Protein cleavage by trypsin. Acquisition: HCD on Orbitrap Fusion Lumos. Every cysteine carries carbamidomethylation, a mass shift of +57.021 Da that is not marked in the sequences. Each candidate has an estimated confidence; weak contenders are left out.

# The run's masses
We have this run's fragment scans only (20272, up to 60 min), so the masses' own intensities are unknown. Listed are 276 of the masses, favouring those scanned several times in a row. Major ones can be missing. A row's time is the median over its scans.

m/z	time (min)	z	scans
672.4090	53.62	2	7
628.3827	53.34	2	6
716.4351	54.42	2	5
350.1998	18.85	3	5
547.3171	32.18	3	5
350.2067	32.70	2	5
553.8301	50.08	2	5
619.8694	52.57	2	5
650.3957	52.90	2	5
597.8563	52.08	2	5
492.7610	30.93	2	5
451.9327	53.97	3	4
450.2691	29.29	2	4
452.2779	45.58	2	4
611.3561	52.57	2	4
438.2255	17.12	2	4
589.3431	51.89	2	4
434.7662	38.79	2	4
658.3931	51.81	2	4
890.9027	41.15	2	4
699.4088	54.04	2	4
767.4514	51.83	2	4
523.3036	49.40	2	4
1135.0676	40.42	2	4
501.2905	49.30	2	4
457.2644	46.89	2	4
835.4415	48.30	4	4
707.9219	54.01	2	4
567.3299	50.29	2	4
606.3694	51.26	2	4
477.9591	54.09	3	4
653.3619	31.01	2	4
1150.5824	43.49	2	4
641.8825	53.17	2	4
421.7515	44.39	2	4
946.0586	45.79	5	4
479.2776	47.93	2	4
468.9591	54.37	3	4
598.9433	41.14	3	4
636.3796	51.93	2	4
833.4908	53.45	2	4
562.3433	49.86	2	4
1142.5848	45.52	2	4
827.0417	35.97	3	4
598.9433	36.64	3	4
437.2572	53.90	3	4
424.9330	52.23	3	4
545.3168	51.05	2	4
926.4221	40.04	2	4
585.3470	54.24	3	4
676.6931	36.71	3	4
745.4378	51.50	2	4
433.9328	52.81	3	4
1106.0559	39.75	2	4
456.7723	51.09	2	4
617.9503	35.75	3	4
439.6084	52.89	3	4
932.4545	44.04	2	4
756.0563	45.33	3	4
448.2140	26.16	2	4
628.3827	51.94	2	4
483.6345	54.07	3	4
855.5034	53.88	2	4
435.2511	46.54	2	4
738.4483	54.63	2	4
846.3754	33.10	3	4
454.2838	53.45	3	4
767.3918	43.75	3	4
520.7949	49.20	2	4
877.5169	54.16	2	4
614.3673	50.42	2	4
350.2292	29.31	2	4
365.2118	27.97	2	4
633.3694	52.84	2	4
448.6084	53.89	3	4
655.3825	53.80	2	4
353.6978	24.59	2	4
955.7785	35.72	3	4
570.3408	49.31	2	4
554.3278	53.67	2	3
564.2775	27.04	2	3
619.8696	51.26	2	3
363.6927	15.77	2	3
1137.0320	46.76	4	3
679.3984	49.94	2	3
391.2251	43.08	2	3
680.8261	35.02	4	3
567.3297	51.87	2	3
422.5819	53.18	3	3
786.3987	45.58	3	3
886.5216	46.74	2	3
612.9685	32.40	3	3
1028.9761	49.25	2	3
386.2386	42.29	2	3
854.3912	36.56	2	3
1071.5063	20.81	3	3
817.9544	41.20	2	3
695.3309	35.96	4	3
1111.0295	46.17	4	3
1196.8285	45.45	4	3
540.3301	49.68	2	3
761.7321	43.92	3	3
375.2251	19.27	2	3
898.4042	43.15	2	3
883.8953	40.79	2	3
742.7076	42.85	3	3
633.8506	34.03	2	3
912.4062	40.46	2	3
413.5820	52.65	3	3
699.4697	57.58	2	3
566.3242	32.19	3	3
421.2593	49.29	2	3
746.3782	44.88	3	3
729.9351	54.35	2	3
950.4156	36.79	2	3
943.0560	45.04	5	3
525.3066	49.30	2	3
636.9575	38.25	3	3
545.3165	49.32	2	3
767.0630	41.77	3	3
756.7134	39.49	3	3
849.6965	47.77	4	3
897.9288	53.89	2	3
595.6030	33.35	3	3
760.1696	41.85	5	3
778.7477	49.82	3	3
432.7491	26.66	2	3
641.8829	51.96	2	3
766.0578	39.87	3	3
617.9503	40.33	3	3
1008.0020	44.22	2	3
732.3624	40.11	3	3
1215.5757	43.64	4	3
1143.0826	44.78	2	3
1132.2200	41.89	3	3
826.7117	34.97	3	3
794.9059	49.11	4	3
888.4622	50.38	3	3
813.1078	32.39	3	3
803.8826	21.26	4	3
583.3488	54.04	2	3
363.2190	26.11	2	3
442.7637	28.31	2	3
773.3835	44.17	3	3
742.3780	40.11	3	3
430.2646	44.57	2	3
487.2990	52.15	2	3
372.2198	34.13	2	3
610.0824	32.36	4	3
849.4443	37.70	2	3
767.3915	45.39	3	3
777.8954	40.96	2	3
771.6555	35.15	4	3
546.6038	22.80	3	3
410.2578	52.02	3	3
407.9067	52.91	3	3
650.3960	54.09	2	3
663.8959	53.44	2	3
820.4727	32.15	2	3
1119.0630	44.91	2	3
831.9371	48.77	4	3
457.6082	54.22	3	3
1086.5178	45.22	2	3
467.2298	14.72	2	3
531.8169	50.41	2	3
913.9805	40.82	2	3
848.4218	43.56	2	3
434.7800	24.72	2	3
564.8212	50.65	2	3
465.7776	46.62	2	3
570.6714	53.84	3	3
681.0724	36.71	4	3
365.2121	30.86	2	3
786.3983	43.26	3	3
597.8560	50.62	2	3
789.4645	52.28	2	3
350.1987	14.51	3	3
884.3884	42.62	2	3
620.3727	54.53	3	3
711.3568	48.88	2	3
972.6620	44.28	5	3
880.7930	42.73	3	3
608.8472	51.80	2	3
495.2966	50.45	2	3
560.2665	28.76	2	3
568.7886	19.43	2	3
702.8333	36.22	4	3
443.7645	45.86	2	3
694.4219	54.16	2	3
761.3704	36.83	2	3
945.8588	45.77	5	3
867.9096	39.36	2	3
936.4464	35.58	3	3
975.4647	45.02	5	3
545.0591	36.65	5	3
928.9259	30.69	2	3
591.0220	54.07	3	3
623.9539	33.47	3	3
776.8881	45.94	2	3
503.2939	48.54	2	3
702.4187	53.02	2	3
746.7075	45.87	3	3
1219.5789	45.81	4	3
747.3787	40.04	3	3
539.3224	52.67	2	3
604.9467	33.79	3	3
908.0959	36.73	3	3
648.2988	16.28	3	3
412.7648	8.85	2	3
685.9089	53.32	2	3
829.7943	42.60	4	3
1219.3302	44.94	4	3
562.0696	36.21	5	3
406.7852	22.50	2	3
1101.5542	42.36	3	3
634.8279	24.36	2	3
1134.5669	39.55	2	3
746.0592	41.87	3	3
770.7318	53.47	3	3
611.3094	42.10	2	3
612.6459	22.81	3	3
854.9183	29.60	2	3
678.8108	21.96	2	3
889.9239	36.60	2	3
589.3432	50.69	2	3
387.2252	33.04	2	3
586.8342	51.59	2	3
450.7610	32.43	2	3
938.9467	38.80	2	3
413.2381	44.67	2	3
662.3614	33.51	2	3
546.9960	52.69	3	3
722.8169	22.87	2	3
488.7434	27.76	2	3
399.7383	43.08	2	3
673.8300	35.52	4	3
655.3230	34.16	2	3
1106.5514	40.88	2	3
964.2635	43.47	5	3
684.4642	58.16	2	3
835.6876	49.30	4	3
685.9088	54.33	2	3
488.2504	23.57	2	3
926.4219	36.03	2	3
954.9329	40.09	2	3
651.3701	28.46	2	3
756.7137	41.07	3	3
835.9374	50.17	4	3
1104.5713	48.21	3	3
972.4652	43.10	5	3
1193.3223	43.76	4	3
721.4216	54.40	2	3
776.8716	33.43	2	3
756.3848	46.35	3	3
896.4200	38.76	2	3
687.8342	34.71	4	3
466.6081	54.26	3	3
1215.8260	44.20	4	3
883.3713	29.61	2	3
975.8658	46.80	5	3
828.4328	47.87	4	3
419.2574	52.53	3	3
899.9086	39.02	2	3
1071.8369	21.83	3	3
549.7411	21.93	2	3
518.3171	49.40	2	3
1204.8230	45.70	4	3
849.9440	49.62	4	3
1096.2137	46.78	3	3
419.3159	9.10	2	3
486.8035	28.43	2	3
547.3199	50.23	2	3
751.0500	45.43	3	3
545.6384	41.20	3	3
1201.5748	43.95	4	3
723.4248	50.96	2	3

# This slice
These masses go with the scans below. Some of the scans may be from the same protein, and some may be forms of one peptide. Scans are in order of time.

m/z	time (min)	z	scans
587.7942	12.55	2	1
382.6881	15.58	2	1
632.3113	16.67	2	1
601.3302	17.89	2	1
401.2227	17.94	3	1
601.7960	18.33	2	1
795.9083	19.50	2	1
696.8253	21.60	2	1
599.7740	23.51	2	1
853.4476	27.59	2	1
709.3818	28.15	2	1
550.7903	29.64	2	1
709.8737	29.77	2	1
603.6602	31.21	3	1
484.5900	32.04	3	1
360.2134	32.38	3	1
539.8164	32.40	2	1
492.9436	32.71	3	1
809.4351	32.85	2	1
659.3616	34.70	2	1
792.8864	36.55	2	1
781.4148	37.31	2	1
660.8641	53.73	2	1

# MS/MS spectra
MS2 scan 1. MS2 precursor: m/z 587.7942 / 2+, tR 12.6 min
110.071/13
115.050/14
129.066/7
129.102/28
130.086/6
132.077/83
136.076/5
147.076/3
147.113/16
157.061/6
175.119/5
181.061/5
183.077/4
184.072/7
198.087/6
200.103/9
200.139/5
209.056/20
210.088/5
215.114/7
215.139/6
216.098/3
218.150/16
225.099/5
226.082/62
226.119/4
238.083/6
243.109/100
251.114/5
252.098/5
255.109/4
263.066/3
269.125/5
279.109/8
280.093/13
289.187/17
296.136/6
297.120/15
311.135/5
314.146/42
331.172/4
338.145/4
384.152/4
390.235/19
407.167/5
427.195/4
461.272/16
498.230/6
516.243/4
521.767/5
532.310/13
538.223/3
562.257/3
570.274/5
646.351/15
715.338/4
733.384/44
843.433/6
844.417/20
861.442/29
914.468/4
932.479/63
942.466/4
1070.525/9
Rank 1: NQAQSNAATAAK
Match probability: 99%
Fragment matches: 243.109 = b2, 932.479 = y10, 226.082 = b2-NH3, 733.384 = y8, 314.146 = b3, 861.442 = y9, 129.102 = y1-H2O, 844.417 = y9-NH3, 390.235 = y4, 289.187 = y3, 147.113 = y1, 461.272 = y5, 218.150 = y2, 646.351 = y7, 297.120 = b3-NH3, 532.310 = y6, 200.103 = QA internal, 215.114 = a2, 843.433 = y9-H2O, 198.087 = QS-H2O internal, 130.086 = y1-NH3, 296.136 = b3-H2O, 521.767 = y11-H2O²⁺, 225.099 = b2-H2O, 200.139 = y2-H2O, 914.468 = y10-H2O, 216.098 = QS internal

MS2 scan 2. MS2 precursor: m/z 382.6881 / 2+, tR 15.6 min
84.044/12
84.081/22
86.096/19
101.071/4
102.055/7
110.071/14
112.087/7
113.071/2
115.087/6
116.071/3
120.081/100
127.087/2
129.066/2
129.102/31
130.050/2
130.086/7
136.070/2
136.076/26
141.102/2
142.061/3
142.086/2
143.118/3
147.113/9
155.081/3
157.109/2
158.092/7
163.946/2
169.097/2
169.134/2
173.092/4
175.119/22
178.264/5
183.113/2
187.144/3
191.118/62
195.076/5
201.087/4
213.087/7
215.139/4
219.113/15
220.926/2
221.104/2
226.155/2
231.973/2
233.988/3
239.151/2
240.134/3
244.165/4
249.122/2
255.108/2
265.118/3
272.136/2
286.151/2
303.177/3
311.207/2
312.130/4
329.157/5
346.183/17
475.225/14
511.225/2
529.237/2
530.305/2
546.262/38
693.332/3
Rank 1: AFAEGNR
Match probability: 99%
Fragment matches: 120.081 = imm F, 191.118 = a2, 546.262 = y5, 175.119 = y1, 346.183 = y3, 219.113 = b2, 475.225 = y4, 84.044 = imm E-H2O, 112.087 = imm R-NH3, 158.092 = y1-NH3, 102.055 = imm E, 329.157 = y3-NH3, 173.092 = AE-CO internal, 201.087 = AE internal, 693.332 = y6, 157.109 = y1-H2O, 529.237 = y5-NH3

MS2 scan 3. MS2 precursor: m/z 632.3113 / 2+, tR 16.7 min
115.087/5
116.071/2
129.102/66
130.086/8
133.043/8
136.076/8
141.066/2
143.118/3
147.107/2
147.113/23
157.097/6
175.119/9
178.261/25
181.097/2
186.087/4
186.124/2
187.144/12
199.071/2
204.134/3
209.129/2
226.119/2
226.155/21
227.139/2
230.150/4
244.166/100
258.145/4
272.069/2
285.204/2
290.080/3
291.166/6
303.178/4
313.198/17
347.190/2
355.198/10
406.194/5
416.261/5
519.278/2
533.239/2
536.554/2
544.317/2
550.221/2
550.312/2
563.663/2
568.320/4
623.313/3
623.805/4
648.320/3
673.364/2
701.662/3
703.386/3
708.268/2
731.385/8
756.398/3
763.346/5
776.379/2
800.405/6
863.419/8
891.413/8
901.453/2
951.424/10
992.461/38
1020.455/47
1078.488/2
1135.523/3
Rank 1: GVRPGTYCEPK
Match probability: 99%
Fragment matches: 244.166 = y2, 129.102 = a2, 1020.455 = b9, 992.461 = a9, 147.113 = y1, 226.155 = y2-H2O, 313.198 = b3, 355.198 = y3-H2O, 951.424 = y8, 136.076 = imm Y, 863.419 = a8, 891.413 = b8, 130.086 = y1-NH3, 731.385 = b7, 133.043 = imm C(cam), 157.097 = b2, 568.320 = b6, 703.386 = a7, 290.080 = CE internal, 285.204 = a3, 708.268 = PGTYCE internal, 550.312 = b6-H2O, 533.239 = y4, 227.139 = y2-NH3, 272.069 = CE-H2O internal

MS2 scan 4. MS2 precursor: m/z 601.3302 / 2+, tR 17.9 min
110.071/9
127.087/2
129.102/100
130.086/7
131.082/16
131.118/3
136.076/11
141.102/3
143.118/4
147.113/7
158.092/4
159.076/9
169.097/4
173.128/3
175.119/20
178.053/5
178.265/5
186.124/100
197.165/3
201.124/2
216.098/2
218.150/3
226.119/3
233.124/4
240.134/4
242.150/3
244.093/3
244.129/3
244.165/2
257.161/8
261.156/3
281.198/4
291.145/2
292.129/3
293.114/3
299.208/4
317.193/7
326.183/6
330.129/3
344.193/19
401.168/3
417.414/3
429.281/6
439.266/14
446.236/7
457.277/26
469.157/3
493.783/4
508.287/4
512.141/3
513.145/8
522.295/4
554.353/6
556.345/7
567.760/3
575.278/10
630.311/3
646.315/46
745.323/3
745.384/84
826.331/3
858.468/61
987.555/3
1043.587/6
Rank 1: SAGKIVAEEAAR
Match probability: 99%
Fragment matches: 186.124 = GK internal, 745.384 = y7, 858.468 = y8, 646.315 = y6, 457.277 = b5, 175.119 = y1, 344.193 = b4, 131.082 = a2, 439.266 = b5-H2O, 575.278 = y5, 159.076 = b2, 257.161 = AGK internal, 446.236 = y4, 317.193 = y3, 556.345 = b6, 1043.587 = y10, 429.281 = a5, 326.183 = b4-H2O, 522.295 = y10²⁺, 299.208 = GKI internal, 493.783 = y9²⁺, 158.092 = y1-NH3, 330.129 = AEE internal, 401.168 = AEEA internal, 216.098 = b3

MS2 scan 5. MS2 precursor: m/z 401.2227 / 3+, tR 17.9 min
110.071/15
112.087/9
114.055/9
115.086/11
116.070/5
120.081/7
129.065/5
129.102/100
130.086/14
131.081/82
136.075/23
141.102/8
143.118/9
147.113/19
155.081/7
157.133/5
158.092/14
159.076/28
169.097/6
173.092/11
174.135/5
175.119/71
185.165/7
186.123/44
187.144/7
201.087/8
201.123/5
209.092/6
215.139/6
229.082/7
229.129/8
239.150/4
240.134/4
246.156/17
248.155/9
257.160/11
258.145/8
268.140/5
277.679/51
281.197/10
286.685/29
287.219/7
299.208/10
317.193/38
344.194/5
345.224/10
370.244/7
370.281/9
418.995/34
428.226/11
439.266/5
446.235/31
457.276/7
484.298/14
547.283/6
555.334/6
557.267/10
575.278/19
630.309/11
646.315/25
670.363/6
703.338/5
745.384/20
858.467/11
The same neutral mass as scan 4, in a different charge state and at about the same time. The peaks in common include that scan's b5, y1, y3, y4, y5, y6, y7 and y8.
Rank 1: SAGKIVAEEAAR
Match probability: 99%
Fragment matches: 131.081 = a2, 175.119 = y1, 317.193 = y3, 446.235 = y4, 159.076 = b2, 646.315 = y6, 745.384 = y7, 575.278 = y5, 246.156 = y2, 158.092 = y1-NH3, 257.160 = AGK internal, 858.467 = y8, 428.226 = y4-H2O, 299.208 = GKI internal, 557.267 = y5-H2O, 112.087 = imm R-NH3, 229.129 = y2-NH3, 457.276 = b5, 370.244 = AGKI internal, 344.194 = b4, 439.266 = b5-H2O

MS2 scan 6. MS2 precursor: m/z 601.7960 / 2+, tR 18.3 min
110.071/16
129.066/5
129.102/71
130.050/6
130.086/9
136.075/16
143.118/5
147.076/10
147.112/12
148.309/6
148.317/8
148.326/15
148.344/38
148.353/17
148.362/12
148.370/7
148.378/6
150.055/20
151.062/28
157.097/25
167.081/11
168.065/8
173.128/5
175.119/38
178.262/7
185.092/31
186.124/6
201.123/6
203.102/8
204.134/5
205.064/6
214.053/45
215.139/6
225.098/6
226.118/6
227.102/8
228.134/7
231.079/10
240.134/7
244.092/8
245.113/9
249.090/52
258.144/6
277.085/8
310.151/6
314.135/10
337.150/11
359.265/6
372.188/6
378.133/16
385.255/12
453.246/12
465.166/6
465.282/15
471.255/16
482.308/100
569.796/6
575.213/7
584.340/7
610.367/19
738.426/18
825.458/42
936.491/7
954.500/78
Rank 1: TM[Oxidation]ESQQPPIR
Match probability: 99%
Fragment matches: 482.308 = y4, 954.500 = y8, 249.090 = b2, 825.458 = y7, 175.119 = y1, 185.092 = b2-CH4SO, 610.367 = y5, 738.426 = y6, 378.133 = b3, 465.282 = y4-NH3, 385.255 = y3, 231.079 = b2-H2O, 314.135 = b3-CH4SO, 277.085 = M[Oxidation]E internal, 936.491 = y8-H2O, 575.213 = b5-H2O, 226.118 = QP internal, 569.796 = prec-CH4SO²⁺, 465.166 = b4

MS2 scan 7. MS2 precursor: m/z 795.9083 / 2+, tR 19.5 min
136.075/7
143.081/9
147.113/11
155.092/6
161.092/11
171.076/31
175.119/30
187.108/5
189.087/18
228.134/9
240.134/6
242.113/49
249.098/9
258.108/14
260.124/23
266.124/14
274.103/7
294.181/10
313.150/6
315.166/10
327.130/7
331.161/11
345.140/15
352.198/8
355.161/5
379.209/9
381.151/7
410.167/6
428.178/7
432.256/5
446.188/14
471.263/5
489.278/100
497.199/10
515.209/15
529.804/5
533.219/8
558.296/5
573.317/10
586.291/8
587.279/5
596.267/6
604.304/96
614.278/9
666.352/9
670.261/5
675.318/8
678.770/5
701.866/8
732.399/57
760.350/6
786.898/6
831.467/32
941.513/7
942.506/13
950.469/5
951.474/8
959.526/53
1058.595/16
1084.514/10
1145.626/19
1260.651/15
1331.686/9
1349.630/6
Rank 1: TSAADSVQVKN[Deamidated]GGTVR
Match probability: 99%
Fragment matches: 489.278 = y5, 604.304 = y6, 732.399 = y7, 959.526 = y9, 242.113 = b3-H2O, 831.467 = y8, 171.076 = b2-H2O, 175.119 = y1, 260.124 = b3, 1145.626 = y11, 189.087 = b2, 1058.595 = y10, 1260.651 = y12, 515.209 = b6-H2O, 345.140 = SAAD internal, 446.188 = b5, 258.108 = AAD internal, 942.506 = y9-NH3, 161.092 = a2, 331.161 = b4, 573.317 = y11²⁺, 315.166 = SVQ internal, 666.352 = y13²⁺, 1331.686 = y13, 614.278 = b7-H2O, 228.134 = VQ internal, 143.081 = AA internal, 533.219 = b6, 586.291 = y6-H2O, 701.866 = y14²⁺, 428.178 = b5-H2O, 274.103 = ADS internal, 941.513 = y9-H2O, 786.898 = prec-H2O²⁺, 760.350 = b8, 313.150 = b4-H2O, 587.279 = y6-NH3, 471.263 = y5-H2O, 187.108 = SV internal, 432.256 = y4, 529.804 = y10²⁺

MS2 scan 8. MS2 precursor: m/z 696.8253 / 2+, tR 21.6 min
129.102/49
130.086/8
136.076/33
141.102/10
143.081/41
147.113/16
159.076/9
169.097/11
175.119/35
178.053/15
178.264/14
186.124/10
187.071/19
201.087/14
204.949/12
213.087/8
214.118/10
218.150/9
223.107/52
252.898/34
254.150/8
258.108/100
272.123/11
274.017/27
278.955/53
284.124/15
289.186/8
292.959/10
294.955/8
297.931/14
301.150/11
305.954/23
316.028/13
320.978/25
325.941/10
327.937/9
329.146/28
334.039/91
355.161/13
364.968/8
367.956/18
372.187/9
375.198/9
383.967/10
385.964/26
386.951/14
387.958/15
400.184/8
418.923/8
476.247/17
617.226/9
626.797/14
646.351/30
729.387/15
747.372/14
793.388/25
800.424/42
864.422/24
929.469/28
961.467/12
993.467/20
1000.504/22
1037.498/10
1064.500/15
Rank 1: AADAAEAM[Oxidation]GITAER
Match probability: 99%
Fragment matches: 258.108 = b3, 800.424 = y8-CH4SO, 143.081 = b2, 175.119 = y1, 646.351 = y6, 329.146 = b4, 929.469 = y9-CH4SO, 793.388 = y7, 864.422 = y8, 1000.504 = y10-CH4SO, 993.467 = y9, 476.247 = y4, 1064.500 = y10, 729.387 = y7-CH4SO, 301.150 = a4, 272.123 = AAE internal, 375.198 = y3, 372.187 = a5, 400.184 = b5

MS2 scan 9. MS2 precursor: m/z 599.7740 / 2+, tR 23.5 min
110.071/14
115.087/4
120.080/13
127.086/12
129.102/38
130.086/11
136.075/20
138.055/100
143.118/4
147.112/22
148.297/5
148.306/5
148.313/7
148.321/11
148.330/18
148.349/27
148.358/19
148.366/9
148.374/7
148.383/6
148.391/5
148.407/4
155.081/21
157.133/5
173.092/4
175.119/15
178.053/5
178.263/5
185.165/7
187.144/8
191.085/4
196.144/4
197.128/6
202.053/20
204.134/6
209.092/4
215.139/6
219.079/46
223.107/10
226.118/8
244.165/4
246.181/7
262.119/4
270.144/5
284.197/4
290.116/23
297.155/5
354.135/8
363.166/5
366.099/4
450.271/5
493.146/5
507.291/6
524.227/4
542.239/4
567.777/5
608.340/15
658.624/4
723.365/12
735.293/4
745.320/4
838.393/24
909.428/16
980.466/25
Rank 1: AM[Oxidation]AAN[Deamidated]DTGGFVK
Match probability: 99%
Fragment matches: 219.079 = b2, 129.102 = y1-H2O, 980.466 = y10, 838.393 = y8, 290.116 = b3, 147.112 = y1, 155.081 = b2-CH4SO, 909.428 = y9, 608.340 = y6, 120.080 = imm F, 723.365 = y7, 130.086 = y1-NH3, 226.118 = b3-CH4SO, 246.181 = y2, 507.291 = y5, 567.777 = prec-CH4SO²⁺, 363.166 = TGGF internal, 450.271 = y4, 297.155 = b4-CH4SO, 262.119 = a3, 191.085 = a2

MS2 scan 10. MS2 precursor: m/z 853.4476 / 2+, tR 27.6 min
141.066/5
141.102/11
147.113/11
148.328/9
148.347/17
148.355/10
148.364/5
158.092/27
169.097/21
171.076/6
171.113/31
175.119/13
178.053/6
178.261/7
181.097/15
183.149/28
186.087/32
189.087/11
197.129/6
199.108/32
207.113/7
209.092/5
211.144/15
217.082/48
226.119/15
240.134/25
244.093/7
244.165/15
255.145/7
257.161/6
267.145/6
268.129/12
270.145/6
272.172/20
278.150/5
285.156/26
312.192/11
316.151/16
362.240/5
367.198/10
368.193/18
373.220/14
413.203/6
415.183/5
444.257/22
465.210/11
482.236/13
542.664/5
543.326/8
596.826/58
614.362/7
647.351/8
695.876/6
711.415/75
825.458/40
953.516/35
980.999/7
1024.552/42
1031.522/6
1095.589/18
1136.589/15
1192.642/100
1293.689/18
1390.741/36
Rank 1: TDVPTPAAQNPAVATPR
Match probability: 99%
Fragment matches: 1192.642 = y12, 711.415 = y7, 596.826 = y12²⁺, 217.082 = b2, 1024.552 = y10, 825.458 = y8, 1390.741 = y14, 953.516 = y9, 199.108 = PT internal, 171.113 = AV internal, 158.092 = y1-NH3, 240.134 = PAA internal, 444.257 = y4, 169.097 = PA internal, 272.172 = y2, 368.193 = PAAQ internal, 1095.589 = y11, 1293.689 = y13, 316.151 = b3, 181.097 = PT-H2O internal, 373.220 = y3, 175.119 = y1, 482.236 = PAAQN internal, 141.102 = PA-CO internal, 189.087 = a2, 367.198 = PTPA internal, 647.351 = y13²⁺, 543.326 = y5, 255.145 = y2-NH3, 614.362 = y6, 197.129 = VP internal, 413.203 = b4, 270.145 = TPA internal, 695.876 = y14²⁺

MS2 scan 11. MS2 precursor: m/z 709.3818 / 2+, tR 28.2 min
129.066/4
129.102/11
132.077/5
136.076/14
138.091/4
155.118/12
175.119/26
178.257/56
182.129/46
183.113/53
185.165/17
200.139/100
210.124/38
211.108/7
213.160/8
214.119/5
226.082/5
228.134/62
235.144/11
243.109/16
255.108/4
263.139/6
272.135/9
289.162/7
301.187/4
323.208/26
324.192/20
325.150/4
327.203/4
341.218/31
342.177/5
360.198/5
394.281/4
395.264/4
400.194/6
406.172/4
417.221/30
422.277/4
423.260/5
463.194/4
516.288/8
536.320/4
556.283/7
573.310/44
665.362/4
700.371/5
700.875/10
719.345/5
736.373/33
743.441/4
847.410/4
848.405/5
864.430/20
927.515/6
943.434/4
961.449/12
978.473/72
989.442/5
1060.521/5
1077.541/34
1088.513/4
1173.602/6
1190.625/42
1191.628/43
Rank 1: QVLVNQYGVGANR
Match probability: 99%
Fragment matches: 200.139 = a2, 978.473 = y9, 228.134 = b2, 573.310 = y6, 1191.628 = y11 isotope, 1190.625 = y11, 210.124 = b2-H2O, 1077.541 = y10, 736.373 = y7, 341.218 = b3, 417.221 = y4, 323.208 = b3-H2O, 175.119 = y1, 324.192 = b3-NH3, 864.430 = y8, 185.165 = VL-CO internal, 243.109 = NQ internal, 136.076 = imm Y, 961.449 = y9-NH3, 272.135 = y2-NH3, 516.288 = y5, 213.160 = VL internal, 289.162 = y2, 556.283 = y6-NH3, 211.108 = b2-NH3, 400.194 = y4-NH3, 1173.602 = y11-NH3, 1060.521 = y10-NH3, 719.345 = y7-NH3, 342.177 = VNQ internal, 214.119 = VN internal, 700.371 = prec-H2O²⁺, 360.198 = y3, 423.260 = b4-NH3, 422.277 = b4-H2O, 847.410 = y8-NH3, 129.066 = GA internal, 536.320 = b5-H2O, 463.194 = NQYG internal, 406.172 = NQY internal, 665.362 = b6-NH3, 327.203 = LVN internal

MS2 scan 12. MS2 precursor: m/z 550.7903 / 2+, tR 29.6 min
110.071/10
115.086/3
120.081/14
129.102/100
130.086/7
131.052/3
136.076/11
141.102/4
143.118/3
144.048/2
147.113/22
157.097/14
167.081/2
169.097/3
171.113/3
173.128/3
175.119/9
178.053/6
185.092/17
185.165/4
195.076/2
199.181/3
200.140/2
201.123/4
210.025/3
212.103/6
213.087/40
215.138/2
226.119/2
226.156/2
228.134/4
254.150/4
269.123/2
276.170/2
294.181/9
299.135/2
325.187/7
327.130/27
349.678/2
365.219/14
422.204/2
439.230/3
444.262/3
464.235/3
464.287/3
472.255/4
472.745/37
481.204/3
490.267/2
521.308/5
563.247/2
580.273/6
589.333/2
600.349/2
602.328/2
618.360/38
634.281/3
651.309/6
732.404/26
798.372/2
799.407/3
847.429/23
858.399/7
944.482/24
Rank 1: GVPDNPGVAFK
Match probability: 99%
Fragment matches: 129.102 = a2, 213.087 = PD internal, 618.360 = y6, 472.745 = y9²⁺, 327.130 = PDN internal, 732.404 = y7, 944.482 = y9, 847.429 = y8, 147.113 = y1, 185.092 = PD-CO internal, 157.097 = b2, 120.081 = imm F, 365.219 = y3, 294.181 = y2, 130.086 = y1-NH3, 325.187 = PGVA internal, 580.273 = b6, 212.103 = NP internal, 521.308 = y5, 254.150 = b3, 472.255 = PGVAF internal, 228.134 = GVA internal, 481.204 = PDNPG internal, 171.113 = VA internal, 464.235 = y9-NH3²⁺, 143.118 = VA-CO internal, 464.287 = y4, 276.170 = y2-H2O, 226.156 = a3, 563.247 = b6-NH3, 269.123 = NPG internal

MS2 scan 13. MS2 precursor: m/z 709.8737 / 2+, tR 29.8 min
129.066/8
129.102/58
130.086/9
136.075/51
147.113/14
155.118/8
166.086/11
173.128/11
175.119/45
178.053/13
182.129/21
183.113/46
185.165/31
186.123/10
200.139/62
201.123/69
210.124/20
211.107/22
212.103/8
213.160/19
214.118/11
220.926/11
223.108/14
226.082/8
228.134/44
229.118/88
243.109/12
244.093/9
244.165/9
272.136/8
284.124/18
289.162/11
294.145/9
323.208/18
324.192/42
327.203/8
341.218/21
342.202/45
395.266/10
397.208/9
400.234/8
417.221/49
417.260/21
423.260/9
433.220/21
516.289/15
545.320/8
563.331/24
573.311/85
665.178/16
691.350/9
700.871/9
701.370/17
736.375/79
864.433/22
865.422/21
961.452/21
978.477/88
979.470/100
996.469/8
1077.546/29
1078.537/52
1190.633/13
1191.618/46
Compared with scan 11, this peptide measures about 0.98 Da heavier. Recurring here: scan 11's b3, y1, y2, y4, y5, y6, y7 and y8. Shifted by that mass: that scan's y10 to 1078.537, y11 to 1191.618.
Rank 1: QVLVN[Deamidated]QYGVGANR
Match probability: 70%
Alternative assignments: QVLVNQ[Deamidated]YGVGANR (prob. 10%); Q[Deamidated]VLVNQYGVGANR (prob. 5%)
Fragment matches (first sequence): 573.311 = y6, 736.375 = y7, 200.139 = a2, 1078.537 = y10, 136.075 = imm Y, 417.221 = y4, 1191.618 = y11, 175.119 = y1, 228.134 = b2, 324.192 = b3-NH3, 185.165 = VL-CO internal, 211.107 = b2-NH3, 864.433 = y8, 341.218 = b3, 210.124 = b2-H2O, 213.160 = VL internal, 323.208 = b3-H2O, 516.289 = y5, 243.109 = GAN internal, 214.118 = GVG internal, 289.162 = y2, 700.871 = prec-H2O²⁺, 244.093 = N[Deamidated]Q internal, 423.260 = b4-NH3, 272.136 = y2-NH3, 129.066 = GA internal

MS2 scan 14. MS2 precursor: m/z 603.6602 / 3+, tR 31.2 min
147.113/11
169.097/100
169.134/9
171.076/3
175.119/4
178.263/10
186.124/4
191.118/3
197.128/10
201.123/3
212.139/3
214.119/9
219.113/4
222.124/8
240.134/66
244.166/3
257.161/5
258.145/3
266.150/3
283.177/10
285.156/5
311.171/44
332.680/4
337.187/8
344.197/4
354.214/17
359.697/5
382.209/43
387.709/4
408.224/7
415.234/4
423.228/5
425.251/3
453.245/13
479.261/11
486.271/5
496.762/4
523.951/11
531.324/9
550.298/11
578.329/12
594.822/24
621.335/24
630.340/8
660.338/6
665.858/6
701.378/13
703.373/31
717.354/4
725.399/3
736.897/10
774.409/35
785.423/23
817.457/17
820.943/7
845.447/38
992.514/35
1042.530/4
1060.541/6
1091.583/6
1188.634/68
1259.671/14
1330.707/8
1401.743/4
Rank 1: unknown

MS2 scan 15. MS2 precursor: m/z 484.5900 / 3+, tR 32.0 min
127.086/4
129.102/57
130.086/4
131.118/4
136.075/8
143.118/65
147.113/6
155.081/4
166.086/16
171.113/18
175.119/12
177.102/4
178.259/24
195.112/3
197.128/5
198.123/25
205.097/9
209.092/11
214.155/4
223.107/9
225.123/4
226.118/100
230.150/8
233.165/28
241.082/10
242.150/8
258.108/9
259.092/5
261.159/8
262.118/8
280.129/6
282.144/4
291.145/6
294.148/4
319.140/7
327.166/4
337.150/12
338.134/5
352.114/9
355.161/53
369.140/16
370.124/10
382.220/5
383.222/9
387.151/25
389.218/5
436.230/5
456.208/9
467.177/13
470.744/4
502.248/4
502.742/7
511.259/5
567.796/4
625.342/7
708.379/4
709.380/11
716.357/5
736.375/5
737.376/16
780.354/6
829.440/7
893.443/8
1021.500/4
Rank 1: AVFLQLNEDKM[Oxidation]K
Match probability: 99%
Fragment matches: 143.118 = a2, 129.102 = y1-H2O, 171.113 = b2, 230.150 = y2-CH4SO, 893.443 = y7, 829.440 = y7-CH4SO, 502.742 = y8-NH3²⁺, 147.113 = y1, 780.354 = y6, 716.357 = y6-CH4SO, 511.259 = y8²⁺, 294.148 = y2, 502.248 = y8-H2O²⁺, 130.086 = y1-NH3, 567.796 = y9²⁺, 1021.500 = y8

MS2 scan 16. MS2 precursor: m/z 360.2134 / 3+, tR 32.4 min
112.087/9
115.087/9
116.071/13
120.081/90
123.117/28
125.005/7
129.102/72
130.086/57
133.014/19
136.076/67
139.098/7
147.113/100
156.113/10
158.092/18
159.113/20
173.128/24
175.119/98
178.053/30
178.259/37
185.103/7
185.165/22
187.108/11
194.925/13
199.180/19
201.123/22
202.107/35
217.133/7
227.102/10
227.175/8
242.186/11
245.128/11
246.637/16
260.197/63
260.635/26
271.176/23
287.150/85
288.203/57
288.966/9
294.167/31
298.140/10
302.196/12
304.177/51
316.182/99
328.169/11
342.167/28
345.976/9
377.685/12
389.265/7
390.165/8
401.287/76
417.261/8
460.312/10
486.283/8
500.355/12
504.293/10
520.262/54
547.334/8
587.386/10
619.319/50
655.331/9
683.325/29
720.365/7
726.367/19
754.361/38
Rank 1: FRISDTVLK
Match probability: 99%
Fragment matches: 147.113 = y1, 120.081 = imm F, 287.150 = b2-NH3, 129.102 = y1-H2O, 260.197 = y2, 130.086 = y1-NH3, 304.177 = b2, 619.319 = b5, 242.186 = y2-H2O, 504.293 = b4, 460.312 = y4, 112.087 = imm R-NH3, 417.261 = b3, 486.283 = b4-H2O, 389.265 = a3, 720.365 = b6
Likely also present: RHPEYAVSVLLR (4+), giving 175.119 = y1, 288.203 = y2, 294.167 = b2, 401.287 = y3, 500.355 = y4, 520.262 = b4, 587.386 = y5, 683.325 = b5, 754.361 = b6

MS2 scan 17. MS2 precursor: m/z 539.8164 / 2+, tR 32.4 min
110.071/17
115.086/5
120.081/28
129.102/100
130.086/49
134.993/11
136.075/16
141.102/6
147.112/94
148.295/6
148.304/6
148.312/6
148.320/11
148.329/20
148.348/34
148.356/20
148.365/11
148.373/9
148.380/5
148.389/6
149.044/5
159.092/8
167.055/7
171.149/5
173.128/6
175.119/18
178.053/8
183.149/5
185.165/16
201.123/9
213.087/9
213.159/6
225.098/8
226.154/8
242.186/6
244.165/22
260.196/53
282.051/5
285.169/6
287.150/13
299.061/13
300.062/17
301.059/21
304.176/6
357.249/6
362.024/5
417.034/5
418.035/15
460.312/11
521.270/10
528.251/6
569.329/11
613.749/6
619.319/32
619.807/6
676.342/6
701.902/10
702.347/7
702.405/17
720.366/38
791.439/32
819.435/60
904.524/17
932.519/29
Same neutral mass as scan 16, in a different charge state and at about the same time. Shared peaks include that scan's b2, b5, b6, y1, y2 and y4.
Rank 1: FRISDTVLK
Match probability: 95%
Fragment matches: 129.102 = y1-H2O, 147.112 = y1, 819.435 = b7, 260.196 = y2, 130.086 = y1-NH3, 720.366 = b6, 791.439 = a7, 619.319 = b5, 932.519 = b8, 120.081 = imm F, 904.524 = a8, 287.150 = b2-NH3, 460.312 = y4, 242.186 = y2-H2O, 304.176 = b2

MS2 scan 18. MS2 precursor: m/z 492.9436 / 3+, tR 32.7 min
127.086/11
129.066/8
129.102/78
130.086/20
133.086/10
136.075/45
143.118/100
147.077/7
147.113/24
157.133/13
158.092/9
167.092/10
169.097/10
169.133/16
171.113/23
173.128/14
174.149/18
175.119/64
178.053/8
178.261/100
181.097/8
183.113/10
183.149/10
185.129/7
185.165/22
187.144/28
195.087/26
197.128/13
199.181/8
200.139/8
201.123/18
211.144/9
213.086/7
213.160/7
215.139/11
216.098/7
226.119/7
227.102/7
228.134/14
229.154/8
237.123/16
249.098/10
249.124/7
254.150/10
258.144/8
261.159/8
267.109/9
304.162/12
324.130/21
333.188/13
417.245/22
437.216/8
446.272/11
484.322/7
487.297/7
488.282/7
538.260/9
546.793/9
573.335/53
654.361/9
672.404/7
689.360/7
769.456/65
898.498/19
Rank 1: GLTIGHEPVGVIER
Match probability: 99%
Fragment matches: 143.118 = a2, 769.456 = y7, 175.119 = y1, 573.335 = y5, 171.113 = b2, 417.245 = y3, 324.130 = GHE internal, 898.498 = y8, 304.162 = y2, 254.150 = b3-H2O, 158.092 = y1-NH3, 546.793 = y10²⁺, 437.216 = IGHE internal, 672.404 = y6

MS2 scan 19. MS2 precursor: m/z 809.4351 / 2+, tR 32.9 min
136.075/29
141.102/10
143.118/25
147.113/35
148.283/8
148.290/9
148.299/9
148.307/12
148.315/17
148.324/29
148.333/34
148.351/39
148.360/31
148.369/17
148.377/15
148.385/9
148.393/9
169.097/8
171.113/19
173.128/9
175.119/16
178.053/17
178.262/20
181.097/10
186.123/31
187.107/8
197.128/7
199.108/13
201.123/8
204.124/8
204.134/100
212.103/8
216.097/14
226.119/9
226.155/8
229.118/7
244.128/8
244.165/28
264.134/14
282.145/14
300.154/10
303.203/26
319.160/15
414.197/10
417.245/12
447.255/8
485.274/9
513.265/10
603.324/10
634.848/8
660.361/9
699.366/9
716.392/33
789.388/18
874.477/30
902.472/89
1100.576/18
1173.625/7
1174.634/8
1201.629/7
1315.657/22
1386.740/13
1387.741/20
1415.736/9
Rank 1: AVEFRDALPTTNVGK
Match probability: 99%
Fragment matches: 204.134 = y2, 902.472 = b8, 147.113 = y1, 716.392 = y7, 186.123 = y2-H2O, 874.477 = a8, 303.203 = y3, 143.118 = a2, 1315.657 = b12, 171.113 = b2, 1100.576 = b10, 789.388 = b7, 282.145 = b3-H2O, 216.097 = TN internal, 199.108 = PT internal, 417.245 = y4, 181.097 = PT-H2O internal, 414.197 = PTTN internal, 603.324 = b5, 513.265 = PTTNV internal, 300.154 = b3, 699.366 = y7-NH3, 1174.634 = a11 isotope, 187.107 = y2-NH3, 201.123 = VE-CO internal, 1173.625 = a11, 1201.629 = b11, 229.118 = VE internal

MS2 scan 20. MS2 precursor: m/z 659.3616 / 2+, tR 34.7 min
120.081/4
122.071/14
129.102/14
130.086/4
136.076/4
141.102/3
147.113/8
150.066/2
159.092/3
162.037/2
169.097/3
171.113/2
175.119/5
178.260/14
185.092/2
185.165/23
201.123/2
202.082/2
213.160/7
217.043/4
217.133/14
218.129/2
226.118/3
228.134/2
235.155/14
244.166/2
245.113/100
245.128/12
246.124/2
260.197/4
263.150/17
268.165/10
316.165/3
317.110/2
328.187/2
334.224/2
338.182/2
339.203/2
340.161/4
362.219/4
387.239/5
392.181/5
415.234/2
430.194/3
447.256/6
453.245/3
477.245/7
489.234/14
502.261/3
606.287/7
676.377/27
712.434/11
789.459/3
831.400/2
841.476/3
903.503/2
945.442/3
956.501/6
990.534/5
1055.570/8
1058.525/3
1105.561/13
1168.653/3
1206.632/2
Rank 1: VIDSNIPLQYR
Match probability: 99%
Fragment matches: 676.377 = y5, 185.165 = a2, 1105.561 = y9, 213.160 = b2, 990.534 = y8, 175.119 = y1, 136.076 = imm Y, 789.459 = y6, 328.187 = b3, 903.503 = y7, 338.182 = y2

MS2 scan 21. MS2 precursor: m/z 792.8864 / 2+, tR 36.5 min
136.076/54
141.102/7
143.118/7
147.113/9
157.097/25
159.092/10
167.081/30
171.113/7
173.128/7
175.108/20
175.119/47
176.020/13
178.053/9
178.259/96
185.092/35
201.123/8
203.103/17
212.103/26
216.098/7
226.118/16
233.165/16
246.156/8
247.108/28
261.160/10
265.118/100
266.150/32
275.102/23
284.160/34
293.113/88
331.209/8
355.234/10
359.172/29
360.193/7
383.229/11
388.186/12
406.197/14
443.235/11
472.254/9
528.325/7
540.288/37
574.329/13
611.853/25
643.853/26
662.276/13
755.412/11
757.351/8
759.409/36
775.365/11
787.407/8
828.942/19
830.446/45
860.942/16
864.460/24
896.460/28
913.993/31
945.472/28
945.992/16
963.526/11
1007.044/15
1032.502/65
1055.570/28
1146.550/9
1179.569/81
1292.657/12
Rank 1: EYIFSDAGQTNLAR
Match probability: 99%
Fragment matches: 265.118 = a2, 293.113 = b2, 1179.569 = y11, 1032.502 = y10, 136.076 = imm Y, 175.119 = y1, 830.446 = y8, 759.409 = y7, 945.472 = y9, 275.102 = b2-H2O, 233.165 = IF-CO internal, 406.197 = b3, 574.329 = y5, 1292.657 = y12, 388.186 = b3-H2O, 261.160 = IF internal, 246.156 = y2, 216.098 = TN internal

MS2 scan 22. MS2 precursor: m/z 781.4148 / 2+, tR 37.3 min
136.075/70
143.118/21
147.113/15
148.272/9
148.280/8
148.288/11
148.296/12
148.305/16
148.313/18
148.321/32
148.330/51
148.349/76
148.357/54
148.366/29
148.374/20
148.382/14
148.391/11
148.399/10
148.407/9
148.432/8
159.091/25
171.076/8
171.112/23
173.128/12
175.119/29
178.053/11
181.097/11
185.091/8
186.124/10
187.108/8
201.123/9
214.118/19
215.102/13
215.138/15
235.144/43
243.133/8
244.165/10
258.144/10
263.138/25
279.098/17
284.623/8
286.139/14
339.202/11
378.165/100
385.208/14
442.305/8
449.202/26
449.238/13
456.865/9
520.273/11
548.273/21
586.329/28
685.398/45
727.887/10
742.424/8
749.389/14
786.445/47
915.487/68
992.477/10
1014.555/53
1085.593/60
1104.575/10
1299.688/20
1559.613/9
Rank 1: VYDVAVETPLQTAR
Match probability: 99%
Fragment matches: 378.165 = b3, 136.075 = imm Y, 915.487 = y8, 1085.593 = y10, 1014.555 = y9, 786.445 = y7, 685.398 = y6, 235.144 = a2, 175.119 = y1, 449.202 = YDVA internal, 263.138 = b2, 171.112 = VA internal, 143.118 = VA-CO internal, 548.273 = b5, 1299.688 = y12, 279.098 = YD internal, 385.208 = DVAV internal, 286.139 = DVA internal, 215.102 = DV internal, 449.238 = y8-H2O²⁺, 339.202 = PLQ internal, 520.273 = a5, 187.108 = DV-CO internal

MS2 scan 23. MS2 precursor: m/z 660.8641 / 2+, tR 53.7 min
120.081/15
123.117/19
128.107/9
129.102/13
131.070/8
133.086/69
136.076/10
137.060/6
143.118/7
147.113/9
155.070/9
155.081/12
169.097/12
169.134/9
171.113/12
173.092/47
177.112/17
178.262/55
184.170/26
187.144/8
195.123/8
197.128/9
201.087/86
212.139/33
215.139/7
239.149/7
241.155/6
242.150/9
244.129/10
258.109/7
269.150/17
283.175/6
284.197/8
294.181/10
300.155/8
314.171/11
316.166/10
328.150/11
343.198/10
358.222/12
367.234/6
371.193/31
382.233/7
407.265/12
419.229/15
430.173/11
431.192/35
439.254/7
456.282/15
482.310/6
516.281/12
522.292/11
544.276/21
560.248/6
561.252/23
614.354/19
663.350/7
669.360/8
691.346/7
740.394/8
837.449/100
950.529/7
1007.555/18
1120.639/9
Rank 1: AELGLPAFDLFK
Match probability: 99%
Fragment matches: 837.449 = y7, 201.087 = b2, 173.092 = a2, 431.192 = PAFD internal, 371.193 = b4, 544.276 = PAFDL internal, 1007.555 = y9, 120.081 = imm F, 419.229 = y7²⁺, 129.102 = y1-H2O, 407.265 = y3, 522.292 = y4, 314.171 = b3, 343.198 = a4, 316.166 = PAF internal, 294.181 = y2, 147.113 = y1, 1120.639 = y10, 284.197 = LGL internal, 669.360 = y5, 300.155 = ELG internal, 740.394 = y6, 691.346 = PAFDLF internal, 950.529 = y8

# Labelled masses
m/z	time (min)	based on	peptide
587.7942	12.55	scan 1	NQAQSNAATAAK
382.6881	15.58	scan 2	AFAEGNR
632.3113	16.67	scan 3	GVRPGTYCEPK
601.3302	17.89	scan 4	SAGKIVAEEAAR
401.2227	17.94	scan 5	SAGKIVAEEAAR
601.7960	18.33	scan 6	TM[Oxidation]ESQQPPIR
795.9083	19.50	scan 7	TSAADSVQVKN[Deamidated]GGTVR
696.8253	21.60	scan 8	AADAAEAM[Oxidation]GITAER
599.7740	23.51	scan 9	AM[Oxidation]AAN[Deamidated]DTGGFVK
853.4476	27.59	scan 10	TDVPTPAAQNPAVATPR
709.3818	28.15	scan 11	QVLVNQYGVGANR
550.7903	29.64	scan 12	GVPDNPGVAFK
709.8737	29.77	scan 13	QVLVN[Deamidated]QYGVGANR (site uncertain)
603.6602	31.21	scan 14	unknown
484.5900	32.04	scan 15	AVFLQLNEDKM[Oxidation]K
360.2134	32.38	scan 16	FRISDTVLK
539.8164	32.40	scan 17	FRISDTVLK
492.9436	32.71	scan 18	GLTIGHEPVGVIER
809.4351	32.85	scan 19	AVEFRDALPTTNVGK
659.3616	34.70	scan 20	VIDSNIPLQYR
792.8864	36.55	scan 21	EYIFSDAGQTNLAR
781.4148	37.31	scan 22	VYDVAVETPLQTAR
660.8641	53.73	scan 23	AELGLPAFDLFK